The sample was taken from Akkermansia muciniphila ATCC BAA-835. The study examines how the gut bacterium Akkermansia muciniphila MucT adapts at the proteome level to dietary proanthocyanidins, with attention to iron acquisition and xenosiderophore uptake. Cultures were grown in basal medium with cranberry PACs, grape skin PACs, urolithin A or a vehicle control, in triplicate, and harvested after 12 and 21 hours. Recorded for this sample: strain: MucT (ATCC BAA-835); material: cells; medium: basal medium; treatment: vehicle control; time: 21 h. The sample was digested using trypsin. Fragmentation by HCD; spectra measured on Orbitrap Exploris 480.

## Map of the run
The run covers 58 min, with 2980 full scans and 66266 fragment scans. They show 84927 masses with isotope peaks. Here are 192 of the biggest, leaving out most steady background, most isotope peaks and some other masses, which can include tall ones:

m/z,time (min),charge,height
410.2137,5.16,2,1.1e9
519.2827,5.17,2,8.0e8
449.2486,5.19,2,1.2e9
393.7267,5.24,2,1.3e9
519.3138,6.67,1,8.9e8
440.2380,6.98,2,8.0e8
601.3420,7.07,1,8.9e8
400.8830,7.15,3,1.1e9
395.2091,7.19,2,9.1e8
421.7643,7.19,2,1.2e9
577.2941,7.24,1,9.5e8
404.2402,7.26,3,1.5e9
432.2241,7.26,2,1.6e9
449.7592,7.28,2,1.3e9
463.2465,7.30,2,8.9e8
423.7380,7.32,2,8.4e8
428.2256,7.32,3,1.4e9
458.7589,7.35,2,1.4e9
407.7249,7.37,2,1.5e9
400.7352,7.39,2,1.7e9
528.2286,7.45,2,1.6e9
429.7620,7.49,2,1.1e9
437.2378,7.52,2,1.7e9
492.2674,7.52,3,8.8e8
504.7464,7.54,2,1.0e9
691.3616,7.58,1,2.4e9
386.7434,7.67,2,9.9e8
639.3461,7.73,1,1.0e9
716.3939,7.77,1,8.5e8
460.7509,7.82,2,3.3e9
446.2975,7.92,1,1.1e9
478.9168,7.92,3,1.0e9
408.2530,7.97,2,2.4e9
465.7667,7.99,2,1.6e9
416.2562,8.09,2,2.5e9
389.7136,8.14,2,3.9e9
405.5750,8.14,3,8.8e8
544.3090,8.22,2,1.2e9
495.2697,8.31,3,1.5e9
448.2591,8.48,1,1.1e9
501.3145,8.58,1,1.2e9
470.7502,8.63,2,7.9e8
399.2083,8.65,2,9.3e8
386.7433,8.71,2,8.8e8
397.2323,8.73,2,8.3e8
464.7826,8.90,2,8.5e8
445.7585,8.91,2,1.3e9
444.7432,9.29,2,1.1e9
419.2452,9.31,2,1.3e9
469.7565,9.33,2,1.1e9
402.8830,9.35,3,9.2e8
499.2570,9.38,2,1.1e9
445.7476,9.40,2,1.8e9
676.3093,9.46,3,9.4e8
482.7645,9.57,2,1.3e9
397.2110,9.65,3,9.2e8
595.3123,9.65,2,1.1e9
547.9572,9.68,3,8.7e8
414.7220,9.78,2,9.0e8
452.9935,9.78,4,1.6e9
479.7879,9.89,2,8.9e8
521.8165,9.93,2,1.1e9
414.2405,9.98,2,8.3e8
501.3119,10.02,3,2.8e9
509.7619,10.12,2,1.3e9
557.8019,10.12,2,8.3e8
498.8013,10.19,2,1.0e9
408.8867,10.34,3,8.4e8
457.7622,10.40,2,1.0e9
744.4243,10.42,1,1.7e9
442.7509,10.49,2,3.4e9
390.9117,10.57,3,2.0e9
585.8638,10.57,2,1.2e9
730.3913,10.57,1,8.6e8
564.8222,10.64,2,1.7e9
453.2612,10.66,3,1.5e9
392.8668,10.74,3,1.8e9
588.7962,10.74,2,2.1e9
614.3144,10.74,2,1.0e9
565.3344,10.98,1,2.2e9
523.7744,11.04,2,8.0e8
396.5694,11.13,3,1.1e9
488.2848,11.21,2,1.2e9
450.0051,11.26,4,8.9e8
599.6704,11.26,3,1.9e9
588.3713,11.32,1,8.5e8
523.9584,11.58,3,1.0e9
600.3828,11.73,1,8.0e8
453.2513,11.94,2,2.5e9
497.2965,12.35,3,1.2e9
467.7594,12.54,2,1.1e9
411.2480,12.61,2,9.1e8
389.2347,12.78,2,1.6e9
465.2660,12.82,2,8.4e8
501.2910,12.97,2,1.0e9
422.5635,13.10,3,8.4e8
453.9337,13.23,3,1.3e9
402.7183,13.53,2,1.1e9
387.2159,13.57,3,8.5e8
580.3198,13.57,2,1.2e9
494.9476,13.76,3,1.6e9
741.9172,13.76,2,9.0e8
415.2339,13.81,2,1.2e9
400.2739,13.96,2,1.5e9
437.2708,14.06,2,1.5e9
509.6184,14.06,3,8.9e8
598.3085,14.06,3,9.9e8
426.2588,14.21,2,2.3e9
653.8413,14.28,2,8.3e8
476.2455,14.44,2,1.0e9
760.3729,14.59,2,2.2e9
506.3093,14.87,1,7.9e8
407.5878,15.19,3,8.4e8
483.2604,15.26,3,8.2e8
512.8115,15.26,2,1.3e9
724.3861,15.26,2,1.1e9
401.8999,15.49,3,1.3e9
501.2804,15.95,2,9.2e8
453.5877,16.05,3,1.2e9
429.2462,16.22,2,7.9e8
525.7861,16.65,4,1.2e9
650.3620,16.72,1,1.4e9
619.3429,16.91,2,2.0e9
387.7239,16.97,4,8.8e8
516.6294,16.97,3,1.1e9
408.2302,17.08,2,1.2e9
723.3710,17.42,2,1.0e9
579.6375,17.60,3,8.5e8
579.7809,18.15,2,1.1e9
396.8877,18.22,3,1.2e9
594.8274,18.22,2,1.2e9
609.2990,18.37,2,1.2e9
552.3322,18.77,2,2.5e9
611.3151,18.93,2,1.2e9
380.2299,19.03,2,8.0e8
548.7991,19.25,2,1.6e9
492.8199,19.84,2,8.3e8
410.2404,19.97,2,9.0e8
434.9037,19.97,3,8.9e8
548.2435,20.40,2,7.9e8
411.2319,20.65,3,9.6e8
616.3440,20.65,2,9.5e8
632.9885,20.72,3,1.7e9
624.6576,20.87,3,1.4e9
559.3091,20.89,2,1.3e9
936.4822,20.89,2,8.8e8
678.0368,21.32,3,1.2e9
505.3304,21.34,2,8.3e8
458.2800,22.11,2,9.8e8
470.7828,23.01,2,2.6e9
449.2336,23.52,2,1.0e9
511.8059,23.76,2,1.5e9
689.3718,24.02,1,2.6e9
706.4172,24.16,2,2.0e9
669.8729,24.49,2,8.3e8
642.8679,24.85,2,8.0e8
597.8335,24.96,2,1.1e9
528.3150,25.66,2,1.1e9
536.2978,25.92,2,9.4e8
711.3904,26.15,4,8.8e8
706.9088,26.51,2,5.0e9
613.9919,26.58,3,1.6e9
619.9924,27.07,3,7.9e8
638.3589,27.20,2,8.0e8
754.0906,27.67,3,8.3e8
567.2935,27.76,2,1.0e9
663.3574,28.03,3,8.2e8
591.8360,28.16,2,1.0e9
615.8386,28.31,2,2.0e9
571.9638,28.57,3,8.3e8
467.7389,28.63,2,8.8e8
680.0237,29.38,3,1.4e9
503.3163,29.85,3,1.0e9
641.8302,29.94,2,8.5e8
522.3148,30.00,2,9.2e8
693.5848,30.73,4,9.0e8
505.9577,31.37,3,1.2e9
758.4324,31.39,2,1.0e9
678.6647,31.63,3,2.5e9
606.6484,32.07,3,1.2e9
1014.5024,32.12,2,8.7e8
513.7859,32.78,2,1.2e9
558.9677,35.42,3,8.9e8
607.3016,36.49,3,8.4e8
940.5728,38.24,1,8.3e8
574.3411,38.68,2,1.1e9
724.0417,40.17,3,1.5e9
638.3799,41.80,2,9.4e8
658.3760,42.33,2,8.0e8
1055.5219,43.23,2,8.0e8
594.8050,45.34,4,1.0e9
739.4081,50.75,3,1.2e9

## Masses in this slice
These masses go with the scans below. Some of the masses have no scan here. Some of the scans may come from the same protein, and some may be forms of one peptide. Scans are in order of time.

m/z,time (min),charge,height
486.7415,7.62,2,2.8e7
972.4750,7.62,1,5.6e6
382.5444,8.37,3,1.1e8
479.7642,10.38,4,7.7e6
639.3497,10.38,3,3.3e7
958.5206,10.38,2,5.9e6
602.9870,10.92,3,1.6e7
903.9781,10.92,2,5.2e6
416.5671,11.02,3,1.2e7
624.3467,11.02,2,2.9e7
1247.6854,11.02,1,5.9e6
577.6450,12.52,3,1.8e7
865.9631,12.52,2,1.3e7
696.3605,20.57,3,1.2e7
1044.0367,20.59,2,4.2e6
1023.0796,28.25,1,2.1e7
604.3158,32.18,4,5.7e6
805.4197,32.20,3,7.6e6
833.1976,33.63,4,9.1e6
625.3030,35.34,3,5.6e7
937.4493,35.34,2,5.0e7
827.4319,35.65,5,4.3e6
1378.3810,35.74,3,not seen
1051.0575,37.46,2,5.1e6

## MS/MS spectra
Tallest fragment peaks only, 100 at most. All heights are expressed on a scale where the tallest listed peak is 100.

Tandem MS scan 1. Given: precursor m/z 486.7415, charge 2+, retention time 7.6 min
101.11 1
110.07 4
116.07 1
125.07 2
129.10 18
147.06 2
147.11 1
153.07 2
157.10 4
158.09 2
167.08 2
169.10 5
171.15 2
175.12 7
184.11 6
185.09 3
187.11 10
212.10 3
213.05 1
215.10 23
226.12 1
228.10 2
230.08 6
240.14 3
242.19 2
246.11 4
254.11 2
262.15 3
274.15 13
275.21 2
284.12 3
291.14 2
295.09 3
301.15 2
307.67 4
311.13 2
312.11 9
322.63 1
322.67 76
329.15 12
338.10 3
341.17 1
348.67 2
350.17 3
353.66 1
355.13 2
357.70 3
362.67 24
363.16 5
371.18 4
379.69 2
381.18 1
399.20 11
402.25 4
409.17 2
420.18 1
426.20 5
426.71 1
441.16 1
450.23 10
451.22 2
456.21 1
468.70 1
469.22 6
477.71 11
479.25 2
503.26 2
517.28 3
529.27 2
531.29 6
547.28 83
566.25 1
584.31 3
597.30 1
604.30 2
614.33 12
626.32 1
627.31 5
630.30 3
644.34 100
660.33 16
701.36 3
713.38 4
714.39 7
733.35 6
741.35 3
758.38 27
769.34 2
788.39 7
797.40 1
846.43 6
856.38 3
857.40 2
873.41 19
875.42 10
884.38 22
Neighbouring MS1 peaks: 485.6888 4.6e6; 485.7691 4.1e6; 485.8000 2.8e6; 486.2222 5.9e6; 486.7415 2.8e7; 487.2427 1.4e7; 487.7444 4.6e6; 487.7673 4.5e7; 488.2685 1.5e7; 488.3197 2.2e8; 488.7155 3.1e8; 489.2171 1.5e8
Assignments: 157.10: int(PS-CO); 158.09: y1-NH3; 167.08: int(PS-H2O); 175.12: y1; 184.11: int(NP-CO); 185.09: int(PS); 187.11: a2; 212.10: int(NP); 215.10: b2; 230.08: int(DN); 262.15: y2; 274.15: y5++; 301.15: a3; 311.13: b3-H2O; 322.67: y6++; 329.15: b3; 371.18: y7-NH3++; 379.69: y7++; 409.17: b4-NH3; 426.20: b4; 450.23: y4; 529.27: y5-H2O; 547.28: y5; 626.32: y6-H2O; 627.31: y6-NH3; 644.34: y6; 741.35: y7-NH3; 758.38: y7; 856.38: y8-NH3; 873.41: y8
Candidates, best first:
1. VDNPPSTSR | near certain, 99%
Protein: Glycoside hydrolase family 2 sugar binding (Amuc_0290, B2UMS6)

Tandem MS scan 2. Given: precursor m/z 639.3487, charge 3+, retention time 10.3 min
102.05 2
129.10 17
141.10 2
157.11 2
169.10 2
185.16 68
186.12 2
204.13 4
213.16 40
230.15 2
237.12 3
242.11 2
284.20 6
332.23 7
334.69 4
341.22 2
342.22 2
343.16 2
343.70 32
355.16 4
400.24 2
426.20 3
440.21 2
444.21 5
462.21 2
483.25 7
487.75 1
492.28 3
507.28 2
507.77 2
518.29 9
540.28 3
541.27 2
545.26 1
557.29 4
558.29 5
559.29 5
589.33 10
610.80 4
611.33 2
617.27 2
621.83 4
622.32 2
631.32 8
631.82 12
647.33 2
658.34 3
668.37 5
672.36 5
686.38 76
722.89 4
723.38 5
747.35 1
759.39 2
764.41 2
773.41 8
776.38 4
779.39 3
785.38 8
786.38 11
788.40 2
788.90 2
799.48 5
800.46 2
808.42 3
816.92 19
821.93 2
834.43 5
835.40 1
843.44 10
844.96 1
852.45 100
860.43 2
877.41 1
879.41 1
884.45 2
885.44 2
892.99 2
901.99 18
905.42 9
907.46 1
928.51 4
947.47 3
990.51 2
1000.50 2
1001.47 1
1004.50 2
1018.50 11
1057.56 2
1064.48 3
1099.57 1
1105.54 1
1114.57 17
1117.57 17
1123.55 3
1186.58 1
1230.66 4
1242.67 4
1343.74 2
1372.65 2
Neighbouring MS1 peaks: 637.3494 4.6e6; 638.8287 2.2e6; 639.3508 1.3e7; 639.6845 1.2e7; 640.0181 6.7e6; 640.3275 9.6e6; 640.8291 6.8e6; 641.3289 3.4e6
Assignments: 102.05: imm(E); 129.10: y1-H2O; 141.10: int(PA-CO); 169.10: int(PA); 185.16: a2; 186.12: y2-H2O; 204.13: y2; 213.16: b2; 230.15: int(TK); 284.20: b3; 332.23: y3; 334.69: y7-H2O++; 343.70: y7++; 355.16: int(PAGE); 400.24: y8++; 444.21: int(KGEE); 483.25: int(PAGEK); 518.29: y5; 540.28: int(PAGEKG); 559.29: b11++; 589.33: y6; 621.83: y12++; 668.37: y7-H2O; 672.36: y13++; 686.38: y7; 722.89: y14++; 764.41: y15-H2O++; 773.41: y15++; 799.48: y8; 808.42: y16-NH3++; 816.92: y16++; 843.44: y17-H2O++; 852.45: y17++; 901.99: y18++; 928.51: y9; 1057.56: y10; 1099.57: b11-H2O; 1114.57: y11; 1117.57: b11; 1230.66: b12; 1242.67: y12; 1343.74: y13
Candidates, best first:
1. IVASTTTKGEEIPAGEKGK | near certain, 99%
Protein: Glycoside hydrolase family 2 sugar binding (Amuc_0290, B2UMS6)

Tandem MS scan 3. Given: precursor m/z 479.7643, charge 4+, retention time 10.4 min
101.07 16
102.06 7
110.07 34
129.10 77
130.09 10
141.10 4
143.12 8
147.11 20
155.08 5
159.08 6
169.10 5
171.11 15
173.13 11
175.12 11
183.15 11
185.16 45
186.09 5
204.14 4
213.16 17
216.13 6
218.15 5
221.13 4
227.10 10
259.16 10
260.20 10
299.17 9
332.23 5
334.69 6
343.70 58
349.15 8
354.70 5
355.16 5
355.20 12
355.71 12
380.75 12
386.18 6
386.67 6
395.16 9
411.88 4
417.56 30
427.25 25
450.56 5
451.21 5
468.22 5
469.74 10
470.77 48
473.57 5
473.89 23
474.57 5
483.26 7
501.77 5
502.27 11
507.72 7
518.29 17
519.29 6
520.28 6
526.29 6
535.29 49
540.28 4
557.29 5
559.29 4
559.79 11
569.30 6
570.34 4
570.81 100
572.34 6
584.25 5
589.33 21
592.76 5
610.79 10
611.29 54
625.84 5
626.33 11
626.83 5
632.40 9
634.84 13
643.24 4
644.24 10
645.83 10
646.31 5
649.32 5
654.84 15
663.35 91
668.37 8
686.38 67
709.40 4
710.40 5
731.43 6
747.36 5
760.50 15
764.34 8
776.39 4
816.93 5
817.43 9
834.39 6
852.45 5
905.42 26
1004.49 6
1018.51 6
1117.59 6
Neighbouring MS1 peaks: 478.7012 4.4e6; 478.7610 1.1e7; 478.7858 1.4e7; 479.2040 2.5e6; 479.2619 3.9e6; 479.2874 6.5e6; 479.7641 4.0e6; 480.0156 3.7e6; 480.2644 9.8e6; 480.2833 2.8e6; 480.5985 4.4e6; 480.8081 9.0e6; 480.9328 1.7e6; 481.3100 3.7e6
Same neutral mass as scan 2, at another charge and at about the same time. The peaks in common include scan 2's y2, y3, y5, y6, y7, y7++, y16++ and y17++.
Assignments: 102.06: imm(E); 129.10: y1-H2O; 130.09: y1-NH3; 147.11: y1; 185.16: a2; 204.14: y2; 213.16: b2; 332.23: y3; 334.69: y7-H2O++; 343.70: y7++; 355.16: int(PAGE); 483.26: int(PAGEK); 518.29: y5; 520.28: y10-H2O++; 540.28: int(PAGEKG); 559.29: b11++; 589.33: y6; 668.37: y7-H2O; 686.38: y7; 816.93: y16++; 817.43: y16++ 13C; 852.45: y17++
Candidates, best first:
1. IVASTTTKGEEIPAGEKGK | near certain, 99%
Protein: Glycoside hydrolase family 2 sugar binding (Amuc_0290, B2UMS6)

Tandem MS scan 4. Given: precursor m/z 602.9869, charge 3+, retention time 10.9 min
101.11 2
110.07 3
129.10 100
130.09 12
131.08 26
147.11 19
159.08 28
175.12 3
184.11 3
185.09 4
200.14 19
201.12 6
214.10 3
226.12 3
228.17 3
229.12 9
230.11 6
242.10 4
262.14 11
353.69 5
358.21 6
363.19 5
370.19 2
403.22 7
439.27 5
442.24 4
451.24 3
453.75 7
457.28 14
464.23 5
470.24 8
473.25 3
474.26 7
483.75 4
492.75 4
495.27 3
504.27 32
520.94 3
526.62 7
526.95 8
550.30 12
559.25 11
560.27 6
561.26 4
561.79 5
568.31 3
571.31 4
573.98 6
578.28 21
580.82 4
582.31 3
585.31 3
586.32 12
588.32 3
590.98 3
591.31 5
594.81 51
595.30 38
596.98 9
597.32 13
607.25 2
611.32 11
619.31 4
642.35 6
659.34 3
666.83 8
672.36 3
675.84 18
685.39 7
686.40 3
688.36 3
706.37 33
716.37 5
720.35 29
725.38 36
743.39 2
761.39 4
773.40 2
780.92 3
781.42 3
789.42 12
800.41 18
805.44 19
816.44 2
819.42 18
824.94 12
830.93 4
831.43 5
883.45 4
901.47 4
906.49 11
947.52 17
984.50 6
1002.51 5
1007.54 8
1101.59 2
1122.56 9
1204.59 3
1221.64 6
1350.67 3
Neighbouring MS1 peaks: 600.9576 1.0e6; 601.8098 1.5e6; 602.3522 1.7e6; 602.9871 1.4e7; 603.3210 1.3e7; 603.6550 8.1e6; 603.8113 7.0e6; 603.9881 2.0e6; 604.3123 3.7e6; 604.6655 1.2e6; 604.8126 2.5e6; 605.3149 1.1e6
Assignments: 101.11: imm(K); 129.10: y1-H2O; 130.09: y1-NH3; 131.08: a2; 147.11: y1; 159.08: b2; 200.14: int(AK); 201.12: int(TV); 228.17: int(KV); 229.12: int(VE); 230.11: b3; 262.14: y2; 353.69: y6++; 358.21: b4; 363.19: y3; 403.22: y7++; 439.27: b5-H2O; 453.75: y8++; 457.28: b5; 464.23: y4; 492.75: b10-H2O++; 495.27: y9-H2O++; 504.27: y9++; 526.62: y14+++; 526.95: y14+++ 13C; 550.30: y15+++; 560.27: y5-H2O; 561.79: y10++; 568.31: b6-H2O; 573.98: y16+++; 578.28: y5; 586.32: b6; 596.98: precursor-H2O+++; 597.32: precursor-NH3+++; 611.32: y11++; 666.83: y12-H2O++; 672.36: b13++; 675.84: y12++; 685.39: b7; 688.36: y6-H2O; 706.37: y6; 716.37: y13-H2O++; 725.38: y13++; 773.40: b15++; 789.42: y14++; 800.41: b8; 805.44: y7; 824.94: y15++; 830.93: b16++; 831.43: b16++ 13C; 883.45: b9-H2O; 906.49: y8; 984.50: b10-H2O; 1002.51: b10; 1007.54: y9; 1101.59: b11; 1122.56: y10; 1221.64: y11; 1350.67: y12
Candidates, best first:
1. SAAKVEVDTTVKNTTDK | near certain, 99%
Protein: Glycoside hydrolase family 2 sugar binding (Amuc_0290, B2UMS6)
Another precursor seems to contribute: QMKVTDETVR, charge 2, m/z 603.81; its peaks: 588.32: b5; 619.31: y5; 720.35: y6; 819.42: y7; 947.52: y8

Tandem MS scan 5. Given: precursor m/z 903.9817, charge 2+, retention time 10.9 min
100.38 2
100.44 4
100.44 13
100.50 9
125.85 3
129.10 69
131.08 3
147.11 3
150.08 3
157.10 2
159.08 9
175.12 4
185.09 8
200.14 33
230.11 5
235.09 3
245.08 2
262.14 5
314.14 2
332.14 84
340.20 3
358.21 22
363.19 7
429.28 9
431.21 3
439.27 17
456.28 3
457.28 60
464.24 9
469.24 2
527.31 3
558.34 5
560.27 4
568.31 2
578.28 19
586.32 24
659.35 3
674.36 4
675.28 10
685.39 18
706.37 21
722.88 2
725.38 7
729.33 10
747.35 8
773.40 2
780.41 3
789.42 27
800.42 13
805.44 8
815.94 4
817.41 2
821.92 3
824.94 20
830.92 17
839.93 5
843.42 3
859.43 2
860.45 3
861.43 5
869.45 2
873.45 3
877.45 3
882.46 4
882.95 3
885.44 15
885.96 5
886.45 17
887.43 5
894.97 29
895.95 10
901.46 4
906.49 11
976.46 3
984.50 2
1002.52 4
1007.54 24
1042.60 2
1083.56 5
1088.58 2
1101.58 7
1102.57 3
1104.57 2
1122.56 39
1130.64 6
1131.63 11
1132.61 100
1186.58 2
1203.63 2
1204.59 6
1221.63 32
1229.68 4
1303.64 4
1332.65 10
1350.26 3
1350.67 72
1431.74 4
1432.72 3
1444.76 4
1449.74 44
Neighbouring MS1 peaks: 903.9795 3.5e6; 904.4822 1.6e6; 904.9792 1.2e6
Same neutral mass as scan 4, in a different charge state and at about the same time. Shared peaks include that scan's y8, y9, y10, y11, y12, y13++, y14++ and y15++.
Assignments: 129.10: y1-H2O; 131.08: a2; 147.11: y1; 159.08: b2; 200.14: int(AK); 230.11: b3; 262.14: y2; 340.20: b4-H2O; 358.21: b4; 363.19: y3; 429.28: a5; 439.27: b5-H2O; 456.28: int(KVEV); 457.28: b5; 464.24: y4; 560.27: y5-H2O; 568.31: b6-H2O; 578.28: y5; 586.32: b6; 685.39: b7; 706.37: y6; 722.88: b14++; 725.38: y13++; 773.40: b15++; 780.41: y14-H2O++; 789.42: y14++; 800.42: b8; 805.44: y7; 815.94: y15-H2O++; 821.92: b16-H2O++; 824.94: y15++; 830.92: b16++; 894.97: precursor-H2O++; 901.46: b9; 906.49: y8; 984.50: b10-H2O; 1002.52: b10; 1007.54: y9; 1083.56: b11-H2O; 1101.58: b11; 1122.56: y10; 1203.63: y11-H2O; 1204.59: y11-NH3; 1221.63: y11; 1229.68: b12; 1332.65: y12-H2O; 1350.67: y12; 1431.74: y13-H2O; 1432.72: y13-NH3; 1444.76: b14; 1449.74: y13
Candidates, best first:
1. SAAKVEVDTTVKNTTDK | near certain, 99%
Protein: Glycoside hydrolase family 2 sugar binding (Amuc_0290, B2UMS6)

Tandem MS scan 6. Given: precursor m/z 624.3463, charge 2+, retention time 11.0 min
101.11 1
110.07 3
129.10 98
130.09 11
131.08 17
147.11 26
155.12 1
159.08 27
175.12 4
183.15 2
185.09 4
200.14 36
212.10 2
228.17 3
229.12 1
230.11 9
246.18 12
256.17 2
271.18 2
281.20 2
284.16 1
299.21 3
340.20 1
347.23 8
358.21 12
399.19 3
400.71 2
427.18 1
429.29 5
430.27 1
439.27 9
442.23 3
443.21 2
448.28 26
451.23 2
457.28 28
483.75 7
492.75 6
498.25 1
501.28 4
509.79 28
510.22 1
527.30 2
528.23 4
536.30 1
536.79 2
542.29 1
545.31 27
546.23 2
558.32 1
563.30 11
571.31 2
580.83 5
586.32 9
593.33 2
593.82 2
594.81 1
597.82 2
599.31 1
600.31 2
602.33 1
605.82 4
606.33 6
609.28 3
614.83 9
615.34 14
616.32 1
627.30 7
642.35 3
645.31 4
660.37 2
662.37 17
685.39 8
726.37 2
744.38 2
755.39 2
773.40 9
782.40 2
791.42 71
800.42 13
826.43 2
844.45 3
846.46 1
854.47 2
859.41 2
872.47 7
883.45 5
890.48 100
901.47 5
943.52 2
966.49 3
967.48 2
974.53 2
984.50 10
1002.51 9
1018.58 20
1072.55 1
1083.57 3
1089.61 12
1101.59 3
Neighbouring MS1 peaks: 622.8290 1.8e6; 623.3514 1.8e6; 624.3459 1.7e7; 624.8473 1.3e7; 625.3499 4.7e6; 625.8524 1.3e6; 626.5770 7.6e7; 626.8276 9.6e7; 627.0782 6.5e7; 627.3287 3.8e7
Against scan 4, the neutral mass is about 559.26 Da lighter. Recurring here: that scan's b3, b4, b5, b6, b7, b8, b10 and y1. Moved by the same mass: that scan's y7 to 246.18 (y2 here), y8 to 347.23 (y3 here), y9 to 448.28 (y4 here), y10 to 563.30 (y5 here), y11 to 662.37 (y6 here).
Assignments: 101.11: imm(K); 129.10: y1-H2O; 130.09: y1-NH3; 131.08: a2; 147.11: y1; 159.08: b2; 200.14: int(AK); 212.10: b3-H2O; 228.17: y2-H2O; 229.12: int(VE); 230.11: b3; 246.18: y2; 271.18: int(AAK); 299.21: int(AKV); 340.20: b4-H2O; 347.23: y3; 358.21: b4; 400.71: b8++; 429.29: a5; 439.27: b5-H2O; 442.23: b9-H2O++; 443.21: int(VEVD); 448.28: y4; 451.23: b9++; 457.28: b5; 492.75: b10-H2O++; 501.28: y9-NH3++; 509.79: y9++; 536.30: y10-H2O++; 542.29: b11-H2O++; 545.31: y10++; 558.32: a6; 563.30: y5; 580.83: y11++; 586.32: b6; 615.34: precursor-H2O++; 662.37: y6; 685.39: b7; 773.40: y7-H2O; 782.40: b8-H2O; 791.42: y7; 800.42: b8; 872.47: y8-H2O; 883.45: b9-H2O; 890.48: y8; 901.47: b9; 984.50: b10-H2O; 1002.51: b10; 1018.58: y9; 1083.57: b11-H2O; 1089.61: y10
Candidates, best first:
1. SAAKVEVDTTVK | near certain, 99%
Protein: Glycoside hydrolase family 2 sugar binding (Amuc_0290, B2UMS6)

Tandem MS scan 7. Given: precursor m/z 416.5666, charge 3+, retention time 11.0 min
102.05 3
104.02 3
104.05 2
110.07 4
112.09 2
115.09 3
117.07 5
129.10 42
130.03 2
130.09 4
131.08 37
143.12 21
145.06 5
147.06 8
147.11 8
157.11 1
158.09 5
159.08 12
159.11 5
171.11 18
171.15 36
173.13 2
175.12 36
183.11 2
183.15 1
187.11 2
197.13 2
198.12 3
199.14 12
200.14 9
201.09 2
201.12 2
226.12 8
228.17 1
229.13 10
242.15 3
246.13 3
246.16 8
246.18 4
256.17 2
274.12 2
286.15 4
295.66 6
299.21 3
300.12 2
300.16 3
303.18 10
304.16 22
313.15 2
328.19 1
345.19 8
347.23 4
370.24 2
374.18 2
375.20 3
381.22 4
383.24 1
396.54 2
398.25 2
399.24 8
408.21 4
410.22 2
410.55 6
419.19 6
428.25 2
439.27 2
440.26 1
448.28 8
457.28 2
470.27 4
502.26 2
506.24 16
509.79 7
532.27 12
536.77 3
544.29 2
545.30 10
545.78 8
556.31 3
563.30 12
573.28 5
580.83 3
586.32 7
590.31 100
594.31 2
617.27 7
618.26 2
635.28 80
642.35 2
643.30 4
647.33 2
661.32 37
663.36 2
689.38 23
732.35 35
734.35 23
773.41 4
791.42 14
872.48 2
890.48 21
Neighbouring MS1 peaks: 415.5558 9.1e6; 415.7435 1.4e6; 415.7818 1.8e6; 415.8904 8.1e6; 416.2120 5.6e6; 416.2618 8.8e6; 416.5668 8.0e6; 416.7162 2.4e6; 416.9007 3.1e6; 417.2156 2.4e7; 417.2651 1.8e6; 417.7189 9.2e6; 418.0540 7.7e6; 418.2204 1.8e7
The same neutral mass as scan 6, in a different charge state and at about the same time. Recurring here: scan 6's y3, y4, y5, y7, y8, y9++, y10++ and y11++.
Assignments: 102.05: imm(E); 129.10: y1-H2O; 130.09: y1-NH3; 131.08: a2; 147.11: y1; 159.08: b2; 228.17: y2-H2O; 246.18: y2; 347.23: y3; 439.27: b5-H2O; 448.28: y4; 457.28: b5; 509.79: y9++; 545.30: y10++; 563.30: y5; 580.83: y11++; 586.32: b6; 773.41: y7-H2O; 791.42: y7; 872.48: y8-H2O; 890.48: y8
Candidates, best first:
1. SAAKVEVDTTVK | near certain, 99%
Protein: Glycoside hydrolase family 2 sugar binding (Amuc_0290, B2UMS6)

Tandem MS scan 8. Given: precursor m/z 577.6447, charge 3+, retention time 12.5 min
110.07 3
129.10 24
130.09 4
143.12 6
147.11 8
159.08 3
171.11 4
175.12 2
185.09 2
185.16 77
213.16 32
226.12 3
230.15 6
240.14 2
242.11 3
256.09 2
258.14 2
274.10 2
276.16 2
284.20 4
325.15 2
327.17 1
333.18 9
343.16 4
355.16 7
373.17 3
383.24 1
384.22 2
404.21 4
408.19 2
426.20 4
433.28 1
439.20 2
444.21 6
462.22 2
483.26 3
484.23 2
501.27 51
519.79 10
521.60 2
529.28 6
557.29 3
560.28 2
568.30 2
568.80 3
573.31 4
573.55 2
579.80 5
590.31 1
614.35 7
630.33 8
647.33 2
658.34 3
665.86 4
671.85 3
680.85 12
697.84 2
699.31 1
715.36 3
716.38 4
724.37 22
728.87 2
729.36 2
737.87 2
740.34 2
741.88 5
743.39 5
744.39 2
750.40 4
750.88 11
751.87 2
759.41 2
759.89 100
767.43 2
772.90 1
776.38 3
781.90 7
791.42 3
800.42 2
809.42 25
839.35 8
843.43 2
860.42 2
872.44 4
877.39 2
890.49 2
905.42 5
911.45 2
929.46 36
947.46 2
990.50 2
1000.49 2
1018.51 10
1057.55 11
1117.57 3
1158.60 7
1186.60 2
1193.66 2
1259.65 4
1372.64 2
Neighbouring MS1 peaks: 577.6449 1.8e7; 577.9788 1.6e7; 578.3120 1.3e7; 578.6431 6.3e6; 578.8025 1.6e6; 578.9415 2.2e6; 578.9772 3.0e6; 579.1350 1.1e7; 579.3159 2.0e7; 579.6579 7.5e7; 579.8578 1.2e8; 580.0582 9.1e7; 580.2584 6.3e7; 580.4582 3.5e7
Compared with scan 2, the neutral mass is about 185.11 Da lighter. The peaks in common include that scan's b2, b3 and b11. Shifted by that mass: scan 2's y3 to 147.11 (y1 here), y5 to 333.18 (y3 here), y6 to 404.21 (y4 here), y7 to 501.27 (y5 here), y8 to 614.35 (y6 here).
Assignments: 129.10: y1-H2O; 130.09: y1-NH3; 147.11: y1; 159.08: int(AS); 185.16: a2; 213.16: b2; 226.12: int(PAG); 230.15: int(TK); 258.14: y2-H2O; 276.16: y2; 284.20: b3; 333.18: y3; 355.16: int(PAGE); 404.21: y4; 444.21: int(KGEE); 483.26: y5-H2O; 501.27: y5; 529.28: y10++; 579.80: y11++; 614.35: y6; 630.33: y12++; 671.85: y13-H2O++; 680.85: y13++; 715.36: y14-H2O++; 724.37: y14++; 743.39: y7; 750.88: y15-H2O++; 759.89: y15++; 800.42: y16-H2O++; 809.42: y16++; 872.44: y8; 911.45: y9-H2O; 929.46: y9; 1057.55: y10; 1117.57: b11; 1158.60: y11; 1259.65: y12
Candidates, best first:
1. IVASTTTKGEEIPAGEK | near certain, 99%
Protein: Glycoside hydrolase family 2 sugar binding (Amuc_0290, B2UMS6)
Another precursor seems to contribute: AVMTHGFVVDKDTGKK, charge 3, m/z 578.31; its peaks: 171.11: b2; 433.28: y4; 791.42: y7; 890.49: y8; 1193.66: y11

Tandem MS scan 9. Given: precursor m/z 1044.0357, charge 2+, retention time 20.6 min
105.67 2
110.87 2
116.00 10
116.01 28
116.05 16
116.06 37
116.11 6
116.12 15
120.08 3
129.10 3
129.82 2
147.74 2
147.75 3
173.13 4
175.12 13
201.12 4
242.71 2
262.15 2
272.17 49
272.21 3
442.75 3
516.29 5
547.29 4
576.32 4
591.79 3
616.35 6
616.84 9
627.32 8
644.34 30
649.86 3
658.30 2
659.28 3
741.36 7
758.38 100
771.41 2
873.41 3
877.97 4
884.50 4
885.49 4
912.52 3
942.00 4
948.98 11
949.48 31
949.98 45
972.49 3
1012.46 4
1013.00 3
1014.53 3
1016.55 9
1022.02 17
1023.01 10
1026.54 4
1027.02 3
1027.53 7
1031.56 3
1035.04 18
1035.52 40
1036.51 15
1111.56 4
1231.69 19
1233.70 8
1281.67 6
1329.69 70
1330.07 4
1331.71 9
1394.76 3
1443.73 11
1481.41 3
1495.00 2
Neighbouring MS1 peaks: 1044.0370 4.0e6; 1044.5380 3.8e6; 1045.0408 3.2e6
Relative to scan 1, the neutral mass is about 1114.59 Da heavier. Shared peaks include scan 1's y1, y2, y5, y6, y7 and y8. Shifted by that mass: that scan's b2 to 1329.69 (b12 here), b3 to 1443.73 (b13 here).
Assignments: 120.08: imm(F); 175.12: y1; 262.15: y2; 547.29: y5; 627.32: y6-NH3; 644.34: y6; 658.30: b6-H2O; 659.28: b6-NH3; 741.36: y7-NH3; 758.38: y7; 873.41: y8; 877.97: y16++; 942.00: y17++; 972.49: y9; 1035.04: precursor-H2O++; 1035.52: precursor-NH3++; 1111.56: y10-NH3; 1281.67: y12-NH3; 1329.69: b12; 1394.76: y13-NH3; 1443.73: b13
Candidates, best first:
1. FGQQNTIAVRVDNPPSTSR | near certain, 99%
Protein: Glycoside hydrolase family 2 sugar binding (Amuc_0290, B2UMS6)

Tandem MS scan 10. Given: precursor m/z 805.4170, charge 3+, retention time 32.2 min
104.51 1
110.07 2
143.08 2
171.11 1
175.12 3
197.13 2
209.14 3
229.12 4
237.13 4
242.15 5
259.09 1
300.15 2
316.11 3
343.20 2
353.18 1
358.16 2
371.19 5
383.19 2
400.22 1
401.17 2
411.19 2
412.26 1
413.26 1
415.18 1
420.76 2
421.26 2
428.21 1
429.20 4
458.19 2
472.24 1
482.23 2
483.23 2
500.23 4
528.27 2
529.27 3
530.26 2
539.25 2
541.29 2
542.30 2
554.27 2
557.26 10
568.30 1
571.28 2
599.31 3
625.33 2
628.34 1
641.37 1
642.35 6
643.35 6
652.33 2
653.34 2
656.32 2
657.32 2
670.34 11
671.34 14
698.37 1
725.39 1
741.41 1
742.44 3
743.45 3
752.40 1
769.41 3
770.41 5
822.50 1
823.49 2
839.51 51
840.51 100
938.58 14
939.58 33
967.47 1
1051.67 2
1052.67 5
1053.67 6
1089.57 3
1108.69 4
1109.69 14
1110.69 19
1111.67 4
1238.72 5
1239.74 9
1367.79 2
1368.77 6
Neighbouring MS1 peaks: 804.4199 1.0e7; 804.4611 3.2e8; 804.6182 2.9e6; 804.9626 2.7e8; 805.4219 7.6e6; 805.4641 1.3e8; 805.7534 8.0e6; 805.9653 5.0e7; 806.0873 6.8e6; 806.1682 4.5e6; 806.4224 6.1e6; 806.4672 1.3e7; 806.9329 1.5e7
Assignments: 110.07: imm(H); 197.13: y3++; 209.14: a2; 237.13: b2; 698.37: b12-H2O++; 967.47: b8; 1089.57: y18++
Candidates, best first:
1. HVWLTESNPVHIEHWGVFVK | toss-up, 60%
Protein: Glycoside hydrolase family 2 sugar binding (Amuc_0290, B2UMS6), if the peptide is right

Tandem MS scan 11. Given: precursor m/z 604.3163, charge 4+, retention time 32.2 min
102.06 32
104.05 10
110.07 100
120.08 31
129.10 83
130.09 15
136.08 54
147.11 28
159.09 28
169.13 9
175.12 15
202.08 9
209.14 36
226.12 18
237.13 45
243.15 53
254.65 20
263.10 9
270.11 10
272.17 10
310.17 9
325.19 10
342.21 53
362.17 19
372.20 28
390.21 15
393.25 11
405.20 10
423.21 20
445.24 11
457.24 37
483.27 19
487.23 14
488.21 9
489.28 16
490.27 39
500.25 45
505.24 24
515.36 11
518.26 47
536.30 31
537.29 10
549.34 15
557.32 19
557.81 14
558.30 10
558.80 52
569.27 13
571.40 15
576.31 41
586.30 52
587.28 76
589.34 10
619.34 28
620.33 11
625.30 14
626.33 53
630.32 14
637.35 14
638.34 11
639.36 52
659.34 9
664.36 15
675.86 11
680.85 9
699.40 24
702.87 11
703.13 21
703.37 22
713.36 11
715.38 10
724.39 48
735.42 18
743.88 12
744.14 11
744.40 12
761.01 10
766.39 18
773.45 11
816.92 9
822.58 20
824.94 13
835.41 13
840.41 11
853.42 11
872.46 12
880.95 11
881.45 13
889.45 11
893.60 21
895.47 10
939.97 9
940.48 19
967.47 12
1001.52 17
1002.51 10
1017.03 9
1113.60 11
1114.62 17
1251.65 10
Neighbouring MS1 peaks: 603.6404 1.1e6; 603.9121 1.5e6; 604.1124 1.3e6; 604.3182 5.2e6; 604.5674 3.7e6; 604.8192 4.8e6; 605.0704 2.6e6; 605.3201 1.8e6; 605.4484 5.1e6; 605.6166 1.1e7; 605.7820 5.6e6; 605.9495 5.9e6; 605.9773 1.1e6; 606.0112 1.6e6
Assignments: 102.06: imm(E); 110.07: imm(H); 120.08: imm(F); 129.10: y1-H2O; 130.09: y1-NH3; 147.11: y1; 159.09: imm(W); 209.14: a2; 237.13: b2; 310.17: b5-H2O++; 372.20: y9+++; 393.25: y3; 405.20: b3-H2O; 423.21: b3; 483.27: y12+++; 536.30: b4; 549.34: y5; 557.81: y9++; 576.31: int(PVHIE); 619.34: b5-H2O; 626.33: y10++; 637.35: b5; 675.86: y11++; 715.38: y12-H2O++; 724.39: y12++; 735.42: y6; 766.39: b6; 824.94: y14++; 835.41: b7-H2O; 840.41: b14++; 853.42: b7; 880.95: y15-NH3++; 881.45: y15-NH3++ 13C; 889.45: y15++; 939.97: y16++; 967.47: b8; 1001.52: y8; 1002.51: b17-H2O++; 1114.62: y9; 1251.65: y10
Candidates, best first:
1. HVWLTESNPVHIEHWGVFVK | near certain, 99%
Protein: Glycoside hydrolase family 2 sugar binding (Amuc_0290, B2UMS6)

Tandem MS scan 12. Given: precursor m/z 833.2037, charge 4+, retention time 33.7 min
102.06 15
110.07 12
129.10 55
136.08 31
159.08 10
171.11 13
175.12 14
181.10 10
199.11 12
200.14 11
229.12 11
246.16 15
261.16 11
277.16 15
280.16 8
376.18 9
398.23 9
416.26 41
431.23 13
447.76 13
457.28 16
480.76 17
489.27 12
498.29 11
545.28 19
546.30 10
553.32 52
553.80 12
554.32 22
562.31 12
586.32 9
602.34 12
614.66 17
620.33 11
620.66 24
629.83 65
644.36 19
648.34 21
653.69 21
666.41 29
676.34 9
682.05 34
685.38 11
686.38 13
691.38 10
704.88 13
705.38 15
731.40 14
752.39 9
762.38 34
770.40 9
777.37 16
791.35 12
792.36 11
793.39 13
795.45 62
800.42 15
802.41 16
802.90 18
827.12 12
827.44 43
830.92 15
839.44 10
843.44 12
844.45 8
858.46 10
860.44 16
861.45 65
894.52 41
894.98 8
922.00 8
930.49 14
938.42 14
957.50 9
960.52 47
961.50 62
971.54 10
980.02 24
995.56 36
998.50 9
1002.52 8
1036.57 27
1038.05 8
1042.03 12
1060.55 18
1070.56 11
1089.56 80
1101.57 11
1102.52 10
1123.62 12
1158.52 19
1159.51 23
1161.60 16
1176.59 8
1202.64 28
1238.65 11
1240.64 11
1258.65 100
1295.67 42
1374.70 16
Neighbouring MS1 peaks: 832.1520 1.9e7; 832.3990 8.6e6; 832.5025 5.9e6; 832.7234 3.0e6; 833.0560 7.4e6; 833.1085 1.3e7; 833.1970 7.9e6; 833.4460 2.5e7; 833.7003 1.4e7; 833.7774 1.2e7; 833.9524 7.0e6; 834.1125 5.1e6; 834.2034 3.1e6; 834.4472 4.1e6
Against scan 5, this peptide measures about 1522.84 Da heavier. The peaks in common include scan 5's b2, b5, b6, b7, b8, b10, b11 and b16++.
Assignments: 102.06: imm(E); 129.10: y1-H2O; 159.08: b2; 261.16: y3; 376.18: y4; 457.28: b5; 489.27: y5; 586.32: b6; 602.34: y6; 620.66: b18+++; 629.83: y12++; 653.69: b19+++; 685.38: b7; 686.38: y13++; 691.38: b20+++; 731.40: y7; 800.42: b8; 830.92: b16++; 860.44: y8; 894.98: b17++; 930.49: b18++; 980.02: b19++; 1002.52: b10; 1036.57: b20++; 1060.55: y10; 1101.57: b11; 1161.60: y11; 1240.64: y12-H2O; 1258.65: y12
Candidates, best first:
1. SAAKVEVDTTVKNTTDKAVIPTVTEEILDGGK | near certain, 99%
Protein: Glycoside hydrolase family 2 sugar binding (Amuc_0290, B2UMS6)
Another precursor seems to contribute: RLFESEVVEIGDQTVEIHGIAR, charge 3, m/z 833.11; its peaks: 175.12: y1; 246.16: y2; 416.26: y4; 553.32: y5; 666.41: y6; 762.38: b6; 795.45: y7; 861.45: b7; 894.52: y8; 960.52: b8; 995.56: y9; 1089.56: b9; 1123.62: y10; 1202.64: b10; 1238.65: y11; 1295.67: y12; 1374.70: b12

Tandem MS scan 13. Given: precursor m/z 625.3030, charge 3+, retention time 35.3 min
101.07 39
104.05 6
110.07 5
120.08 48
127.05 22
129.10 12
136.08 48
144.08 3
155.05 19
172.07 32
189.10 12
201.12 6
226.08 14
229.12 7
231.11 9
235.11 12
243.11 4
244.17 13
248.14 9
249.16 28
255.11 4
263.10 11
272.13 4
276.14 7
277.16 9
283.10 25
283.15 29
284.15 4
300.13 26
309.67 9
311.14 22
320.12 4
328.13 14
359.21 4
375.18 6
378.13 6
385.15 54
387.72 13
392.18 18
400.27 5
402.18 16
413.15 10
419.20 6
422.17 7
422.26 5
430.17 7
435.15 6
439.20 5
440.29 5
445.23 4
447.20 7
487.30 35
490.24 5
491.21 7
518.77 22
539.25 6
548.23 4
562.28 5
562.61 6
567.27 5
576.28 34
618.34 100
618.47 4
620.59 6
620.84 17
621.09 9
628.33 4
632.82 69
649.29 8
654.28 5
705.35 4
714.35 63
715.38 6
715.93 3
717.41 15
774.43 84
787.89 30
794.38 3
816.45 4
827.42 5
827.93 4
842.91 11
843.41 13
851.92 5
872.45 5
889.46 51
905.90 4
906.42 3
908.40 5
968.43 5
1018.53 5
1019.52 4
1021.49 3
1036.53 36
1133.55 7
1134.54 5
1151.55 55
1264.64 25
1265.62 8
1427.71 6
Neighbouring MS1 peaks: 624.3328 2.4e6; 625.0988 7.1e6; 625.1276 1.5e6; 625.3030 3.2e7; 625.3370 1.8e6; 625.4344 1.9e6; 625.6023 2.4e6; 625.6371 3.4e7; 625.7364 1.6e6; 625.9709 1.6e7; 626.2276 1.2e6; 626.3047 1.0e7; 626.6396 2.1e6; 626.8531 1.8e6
Assignments: 101.07: imm(Q); 104.05: imm(M); 120.08: imm(F); 129.10: y1-H2O; 136.08: imm(Y); 144.08: a2; 155.05: b2-NH3; 172.07: b2; 201.12: int(LD-CO); 229.12: int(LD); 231.11: int(VM); 235.11: int(DF-CO); 243.11: int(NQ); 244.17: y2; 248.14: int(QF-CO); 249.16: int(YL-CO); 263.10: int(DF); 272.13: a3; 276.14: int(QF); 277.16: int(YL); 283.10: b3-NH3; 283.15: int(FY-CO); 300.13: b3; 309.67: y5++; 311.14: int(FY); 320.12: int(FDG); 359.21: y6++; 375.18: int(MSR); 378.13: int(DFD); 387.72: y7++; 392.18: int(YLD); 400.27: y3; 419.20: a4; 430.17: b4-NH3; 435.15: int(DFDG); 439.20: int(QFY); 445.23: y8++; 447.20: b4; 487.30: y4; 491.21: int(LDFD); 518.77: y9++; 539.25: int(FYLD); 567.27: y10-H2O++; 576.28: y10++; 618.34: y5; 632.82: y11++; 705.35: y12-H2O++; 714.35: y12++; 717.41: y6; 774.43: y7; 787.89: y13++; 842.91: y14-H2O++; 843.41: y14-NH3++; 851.92: y14++; 889.46: y8; 968.43: b8-NH3; 1036.53: y9; 1133.55: y10-H2O; 1151.55: y10; 1264.64: y11; 1427.71: y12
Candidates, best first:
1. GNQFYLDFDGVMSRPK | near certain, 99%
Protein: Glycoside hydrolase family 2 sugar binding (Amuc_0290, B2UMS6)

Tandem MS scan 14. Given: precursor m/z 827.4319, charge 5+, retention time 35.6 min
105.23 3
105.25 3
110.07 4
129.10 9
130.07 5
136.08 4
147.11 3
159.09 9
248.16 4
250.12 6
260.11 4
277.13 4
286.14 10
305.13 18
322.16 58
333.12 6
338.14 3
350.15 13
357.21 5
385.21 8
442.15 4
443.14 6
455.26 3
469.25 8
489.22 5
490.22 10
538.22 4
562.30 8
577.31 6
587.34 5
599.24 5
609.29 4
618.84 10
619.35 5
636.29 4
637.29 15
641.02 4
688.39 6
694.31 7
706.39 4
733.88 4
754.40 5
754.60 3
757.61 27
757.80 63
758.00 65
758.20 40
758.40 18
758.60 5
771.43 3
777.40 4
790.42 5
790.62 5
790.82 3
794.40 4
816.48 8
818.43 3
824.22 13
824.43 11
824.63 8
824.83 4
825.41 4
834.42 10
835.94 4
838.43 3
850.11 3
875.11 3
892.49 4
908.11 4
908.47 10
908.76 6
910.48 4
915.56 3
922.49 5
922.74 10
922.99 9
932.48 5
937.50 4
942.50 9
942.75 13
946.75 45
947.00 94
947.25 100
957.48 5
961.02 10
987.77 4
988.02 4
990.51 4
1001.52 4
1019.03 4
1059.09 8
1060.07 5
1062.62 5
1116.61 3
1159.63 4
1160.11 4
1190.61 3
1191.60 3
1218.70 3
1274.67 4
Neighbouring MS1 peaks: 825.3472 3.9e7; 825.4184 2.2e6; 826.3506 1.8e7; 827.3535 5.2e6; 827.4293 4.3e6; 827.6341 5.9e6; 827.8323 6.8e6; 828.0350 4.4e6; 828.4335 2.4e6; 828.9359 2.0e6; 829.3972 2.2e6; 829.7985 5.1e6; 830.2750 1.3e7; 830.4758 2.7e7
Assignments: 110.07: imm(H); 129.10: y1-H2O; 136.08: imm(Y); 147.11: y1; 159.09: imm(W); 248.16: y2; 322.16: a2; 350.15: b2; 587.34: y5; 641.02: y16+++; 688.39: y6; 706.39: y18+++; 757.61: y33^5; 757.80: y33^5 13C; 758.00: y33^5 13C2; 758.20: y33^5 13C3; 771.43: y13++; 816.48: y7; 835.94: y14++; 850.11: y22+++; 892.49: y15++; 915.56: y8; 961.02: y16++; 1059.09: y18++; 1062.62: y9; 1159.63: y20++; 1274.67: y22++
Candidates, best first:
1. WYPGGGIYRHVWLTESNPVHIEHWGVFVKTPEITK | very likely, 90%
Protein: Glycoside hydrolase family 2 sugar binding (Amuc_0290, B2UMS6)

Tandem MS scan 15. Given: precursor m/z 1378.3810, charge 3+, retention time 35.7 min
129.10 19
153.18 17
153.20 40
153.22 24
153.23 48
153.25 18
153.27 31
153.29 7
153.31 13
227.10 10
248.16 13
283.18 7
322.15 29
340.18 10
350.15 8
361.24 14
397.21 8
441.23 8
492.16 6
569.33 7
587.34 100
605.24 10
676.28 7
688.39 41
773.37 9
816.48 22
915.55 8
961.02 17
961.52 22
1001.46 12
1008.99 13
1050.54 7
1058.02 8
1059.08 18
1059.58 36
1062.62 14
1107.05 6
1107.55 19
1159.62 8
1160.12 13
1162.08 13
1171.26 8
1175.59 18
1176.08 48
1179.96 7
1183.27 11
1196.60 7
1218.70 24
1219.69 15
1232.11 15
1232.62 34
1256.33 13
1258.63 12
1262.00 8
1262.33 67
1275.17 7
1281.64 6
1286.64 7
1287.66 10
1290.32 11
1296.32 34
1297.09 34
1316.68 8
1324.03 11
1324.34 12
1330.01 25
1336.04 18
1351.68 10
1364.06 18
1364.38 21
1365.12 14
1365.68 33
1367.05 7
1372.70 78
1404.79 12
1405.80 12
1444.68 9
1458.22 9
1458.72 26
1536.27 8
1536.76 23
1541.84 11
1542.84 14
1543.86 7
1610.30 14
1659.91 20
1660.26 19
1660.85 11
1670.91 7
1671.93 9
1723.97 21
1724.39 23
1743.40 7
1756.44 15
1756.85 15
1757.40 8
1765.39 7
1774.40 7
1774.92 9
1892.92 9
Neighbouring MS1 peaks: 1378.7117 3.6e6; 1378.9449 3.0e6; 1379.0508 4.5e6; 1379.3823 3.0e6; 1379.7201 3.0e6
The same neutral mass as scan 14, in a different charge state and at about the same time. The peaks in common include scan 14's y5, y6, y7, y8, y9, y16++, y18++ and y20++.
Assignments: 129.10: y1-H2O; 248.16: y2; 322.15: a2; 340.18: int(PEI); 350.15: b2; 361.24: y3; 441.23: int(TPEI); 569.33: y5-H2O; 587.34: y5; 688.39: y6; 816.48: y7; 915.55: y8; 961.02: y16++; 961.52: y16++ 13C; 1008.99: b17++; 1059.08: y18++; 1059.58: y18++ 13C; 1062.62: y9; 1107.05: b19++; 1159.62: y20++; 1160.12: y20++ 13C; 1175.59: b20++; 1218.70: y11; 1232.11: b21++; 1232.62: b21++ 13C; 1262.00: y33+++; 1286.64: b11; 1372.70: precursor-NH3+++; 1404.79: y12; 1458.22: b24++; 1458.72: b24++ 13C; 1536.27: b26++; 1536.76: b26++ 13C; 1541.84: y13; 1542.84: y13 13C; 1670.91: y14; 1765.39: b30-NH3++
Candidates, best first:
1. WYPGGGIYRHVWLTESNPVHIEHWGVFVKTPEITK | near certain, 99%
Protein: Glycoside hydrolase family 2 sugar binding (Amuc_0290, B2UMS6)

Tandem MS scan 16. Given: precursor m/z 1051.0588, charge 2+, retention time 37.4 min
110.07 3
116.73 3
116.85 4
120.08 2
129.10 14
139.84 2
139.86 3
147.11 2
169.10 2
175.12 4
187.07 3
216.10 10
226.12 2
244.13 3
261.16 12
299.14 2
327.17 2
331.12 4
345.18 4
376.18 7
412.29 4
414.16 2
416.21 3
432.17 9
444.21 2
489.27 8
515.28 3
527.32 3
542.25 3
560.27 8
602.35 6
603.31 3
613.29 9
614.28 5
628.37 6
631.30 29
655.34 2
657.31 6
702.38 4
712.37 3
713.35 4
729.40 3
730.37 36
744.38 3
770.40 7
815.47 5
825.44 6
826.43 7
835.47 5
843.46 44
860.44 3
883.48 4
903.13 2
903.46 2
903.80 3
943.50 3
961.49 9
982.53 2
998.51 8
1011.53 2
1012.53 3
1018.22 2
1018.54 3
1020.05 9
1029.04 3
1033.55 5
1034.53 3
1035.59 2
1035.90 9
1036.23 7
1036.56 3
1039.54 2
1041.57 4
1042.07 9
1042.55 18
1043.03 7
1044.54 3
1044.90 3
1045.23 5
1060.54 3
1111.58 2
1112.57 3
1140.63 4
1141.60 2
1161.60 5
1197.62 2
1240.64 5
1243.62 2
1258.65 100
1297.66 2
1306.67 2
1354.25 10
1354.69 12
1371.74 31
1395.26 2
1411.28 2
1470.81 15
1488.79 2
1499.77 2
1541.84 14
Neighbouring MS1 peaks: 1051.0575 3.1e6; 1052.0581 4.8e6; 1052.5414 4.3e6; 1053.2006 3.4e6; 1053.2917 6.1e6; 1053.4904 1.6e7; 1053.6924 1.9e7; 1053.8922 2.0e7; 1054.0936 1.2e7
Compared with scan 12, the neutral mass is about 1228.68 Da lighter. Recurring here: scan 12's y3, y4, y5, y6, y8, y10, y11 and y12.
Assignments: 129.10: y1-H2O; 147.11: y1; 216.10: b2; 244.13: y3-NH3; 261.16: y3; 299.14: b3-H2O; 327.17: int(TDK-H2O); 345.18: int(TDK); 376.18: y4; 412.29: int(KAVI); 414.16: b4-H2O; 416.21: int(TDKA); 432.17: b4; 489.27: y5; 542.25: b5-H2O; 560.27: b5; 602.35: y6; 603.31: a6; 613.29: b6-H2O; 614.28: b6-NH3; 631.30: b6; 657.31: int(PTVTEE); 702.38: a7; 712.37: b7-H2O; 713.35: b7-NH3; 730.37: b7; 825.44: b8-H2O; 826.43: b8-NH3; 835.47: y16++; 843.46: b8; 860.44: y8; 943.50: y18++; 961.49: y9; 1041.57: b10; 1042.55: precursor-NH3++; 1060.54: y10; 1140.63: b11; 1161.60: y11; 1240.64: y12-H2O; 1258.65: y12; 1371.74: y13; 1470.81: y14; 1499.77: b14; 1541.84: y15
Candidates, best first:
1. NTTDKAVIPTVTEEILDGGK | near certain, 99%
Protein: Glycoside hydrolase family 2 sugar binding (Amuc_0290, B2UMS6)

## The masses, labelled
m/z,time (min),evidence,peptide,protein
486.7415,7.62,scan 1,VDNPPSTSR,Glycoside hydrolase family 2 sugar binding (B2UMS6)
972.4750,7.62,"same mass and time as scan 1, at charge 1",VDNPPSTSR,Glycoside hydrolase family 2 sugar binding (B2UMS6)
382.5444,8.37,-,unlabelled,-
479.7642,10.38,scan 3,IVASTTTKGEEIPAGEKGK,Glycoside hydrolase family 2 sugar binding (B2UMS6)
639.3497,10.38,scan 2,IVASTTTKGEEIPAGEKGK,Glycoside hydrolase family 2 sugar binding (B2UMS6)
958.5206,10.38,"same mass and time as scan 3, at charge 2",IVASTTTKGEEIPAGEKGK,Glycoside hydrolase family 2 sugar binding (B2UMS6)
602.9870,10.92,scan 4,SAAKVEVDTTVKNTTDK,Glycoside hydrolase family 2 sugar binding (B2UMS6)
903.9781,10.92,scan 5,SAAKVEVDTTVKNTTDK,Glycoside hydrolase family 2 sugar binding (B2UMS6)
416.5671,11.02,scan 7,SAAKVEVDTTVK,Glycoside hydrolase family 2 sugar binding (B2UMS6)
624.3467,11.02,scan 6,SAAKVEVDTTVK,Glycoside hydrolase family 2 sugar binding (B2UMS6)
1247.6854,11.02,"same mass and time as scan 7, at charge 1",SAAKVEVDTTVK,Glycoside hydrolase family 2 sugar binding (B2UMS6)
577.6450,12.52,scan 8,IVASTTTKGEEIPAGEK,Glycoside hydrolase family 2 sugar binding (B2UMS6)
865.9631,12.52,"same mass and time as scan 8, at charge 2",IVASTTTKGEEIPAGEK,Glycoside hydrolase family 2 sugar binding (B2UMS6)
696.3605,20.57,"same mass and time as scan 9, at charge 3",FGQQNTIAVRVDNPPSTSR,Glycoside hydrolase family 2 sugar binding (B2UMS6)
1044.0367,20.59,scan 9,FGQQNTIAVRVDNPPSTSR,Glycoside hydrolase family 2 sugar binding (B2UMS6)
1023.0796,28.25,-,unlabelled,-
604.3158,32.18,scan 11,HVWLTESNPVHIEHWGVFVK,Glycoside hydrolase family 2 sugar binding (B2UMS6)
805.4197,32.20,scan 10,HVWLTESNPVHIEHWGVFVK (uncertain),"Glycoside hydrolase family 2 sugar binding (B2UMS6), if the peptide is right"
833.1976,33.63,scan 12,SAAKVEVDTTVKNTTDKAVIPTVTEEILDGGK,Glycoside hydrolase family 2 sugar binding (B2UMS6)
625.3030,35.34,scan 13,GNQFYLDFDGVMSRPK,Glycoside hydrolase family 2 sugar binding (B2UMS6)
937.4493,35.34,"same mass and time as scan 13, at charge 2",GNQFYLDFDGVMSRPK,Glycoside hydrolase family 2 sugar binding (B2UMS6)
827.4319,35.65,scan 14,WYPGGGIYRHVWLTESNPVHIEHWGVFVKTPEITK,Glycoside hydrolase family 2 sugar binding (B2UMS6)
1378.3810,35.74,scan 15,WYPGGGIYRHVWLTESNPVHIEHWGVFVKTPEITK,Glycoside hydrolase family 2 sugar binding (B2UMS6)
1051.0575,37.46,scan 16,NTTDKAVIPTVTEEILDGGK,Glycoside hydrolase family 2 sugar binding (B2UMS6)

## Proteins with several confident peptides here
- Scans 1, 2, 3, 4, 5, 6, 7, 8, 9, 11, 12, 13, 14, 15 and 16: 11 peptides of Glycoside hydrolase family 2 sugar binding (Amuc_0290, B2UMS6). These scans cover residues 257-272 and 300-404 of its 986 residues. Scan 10 may belong here too.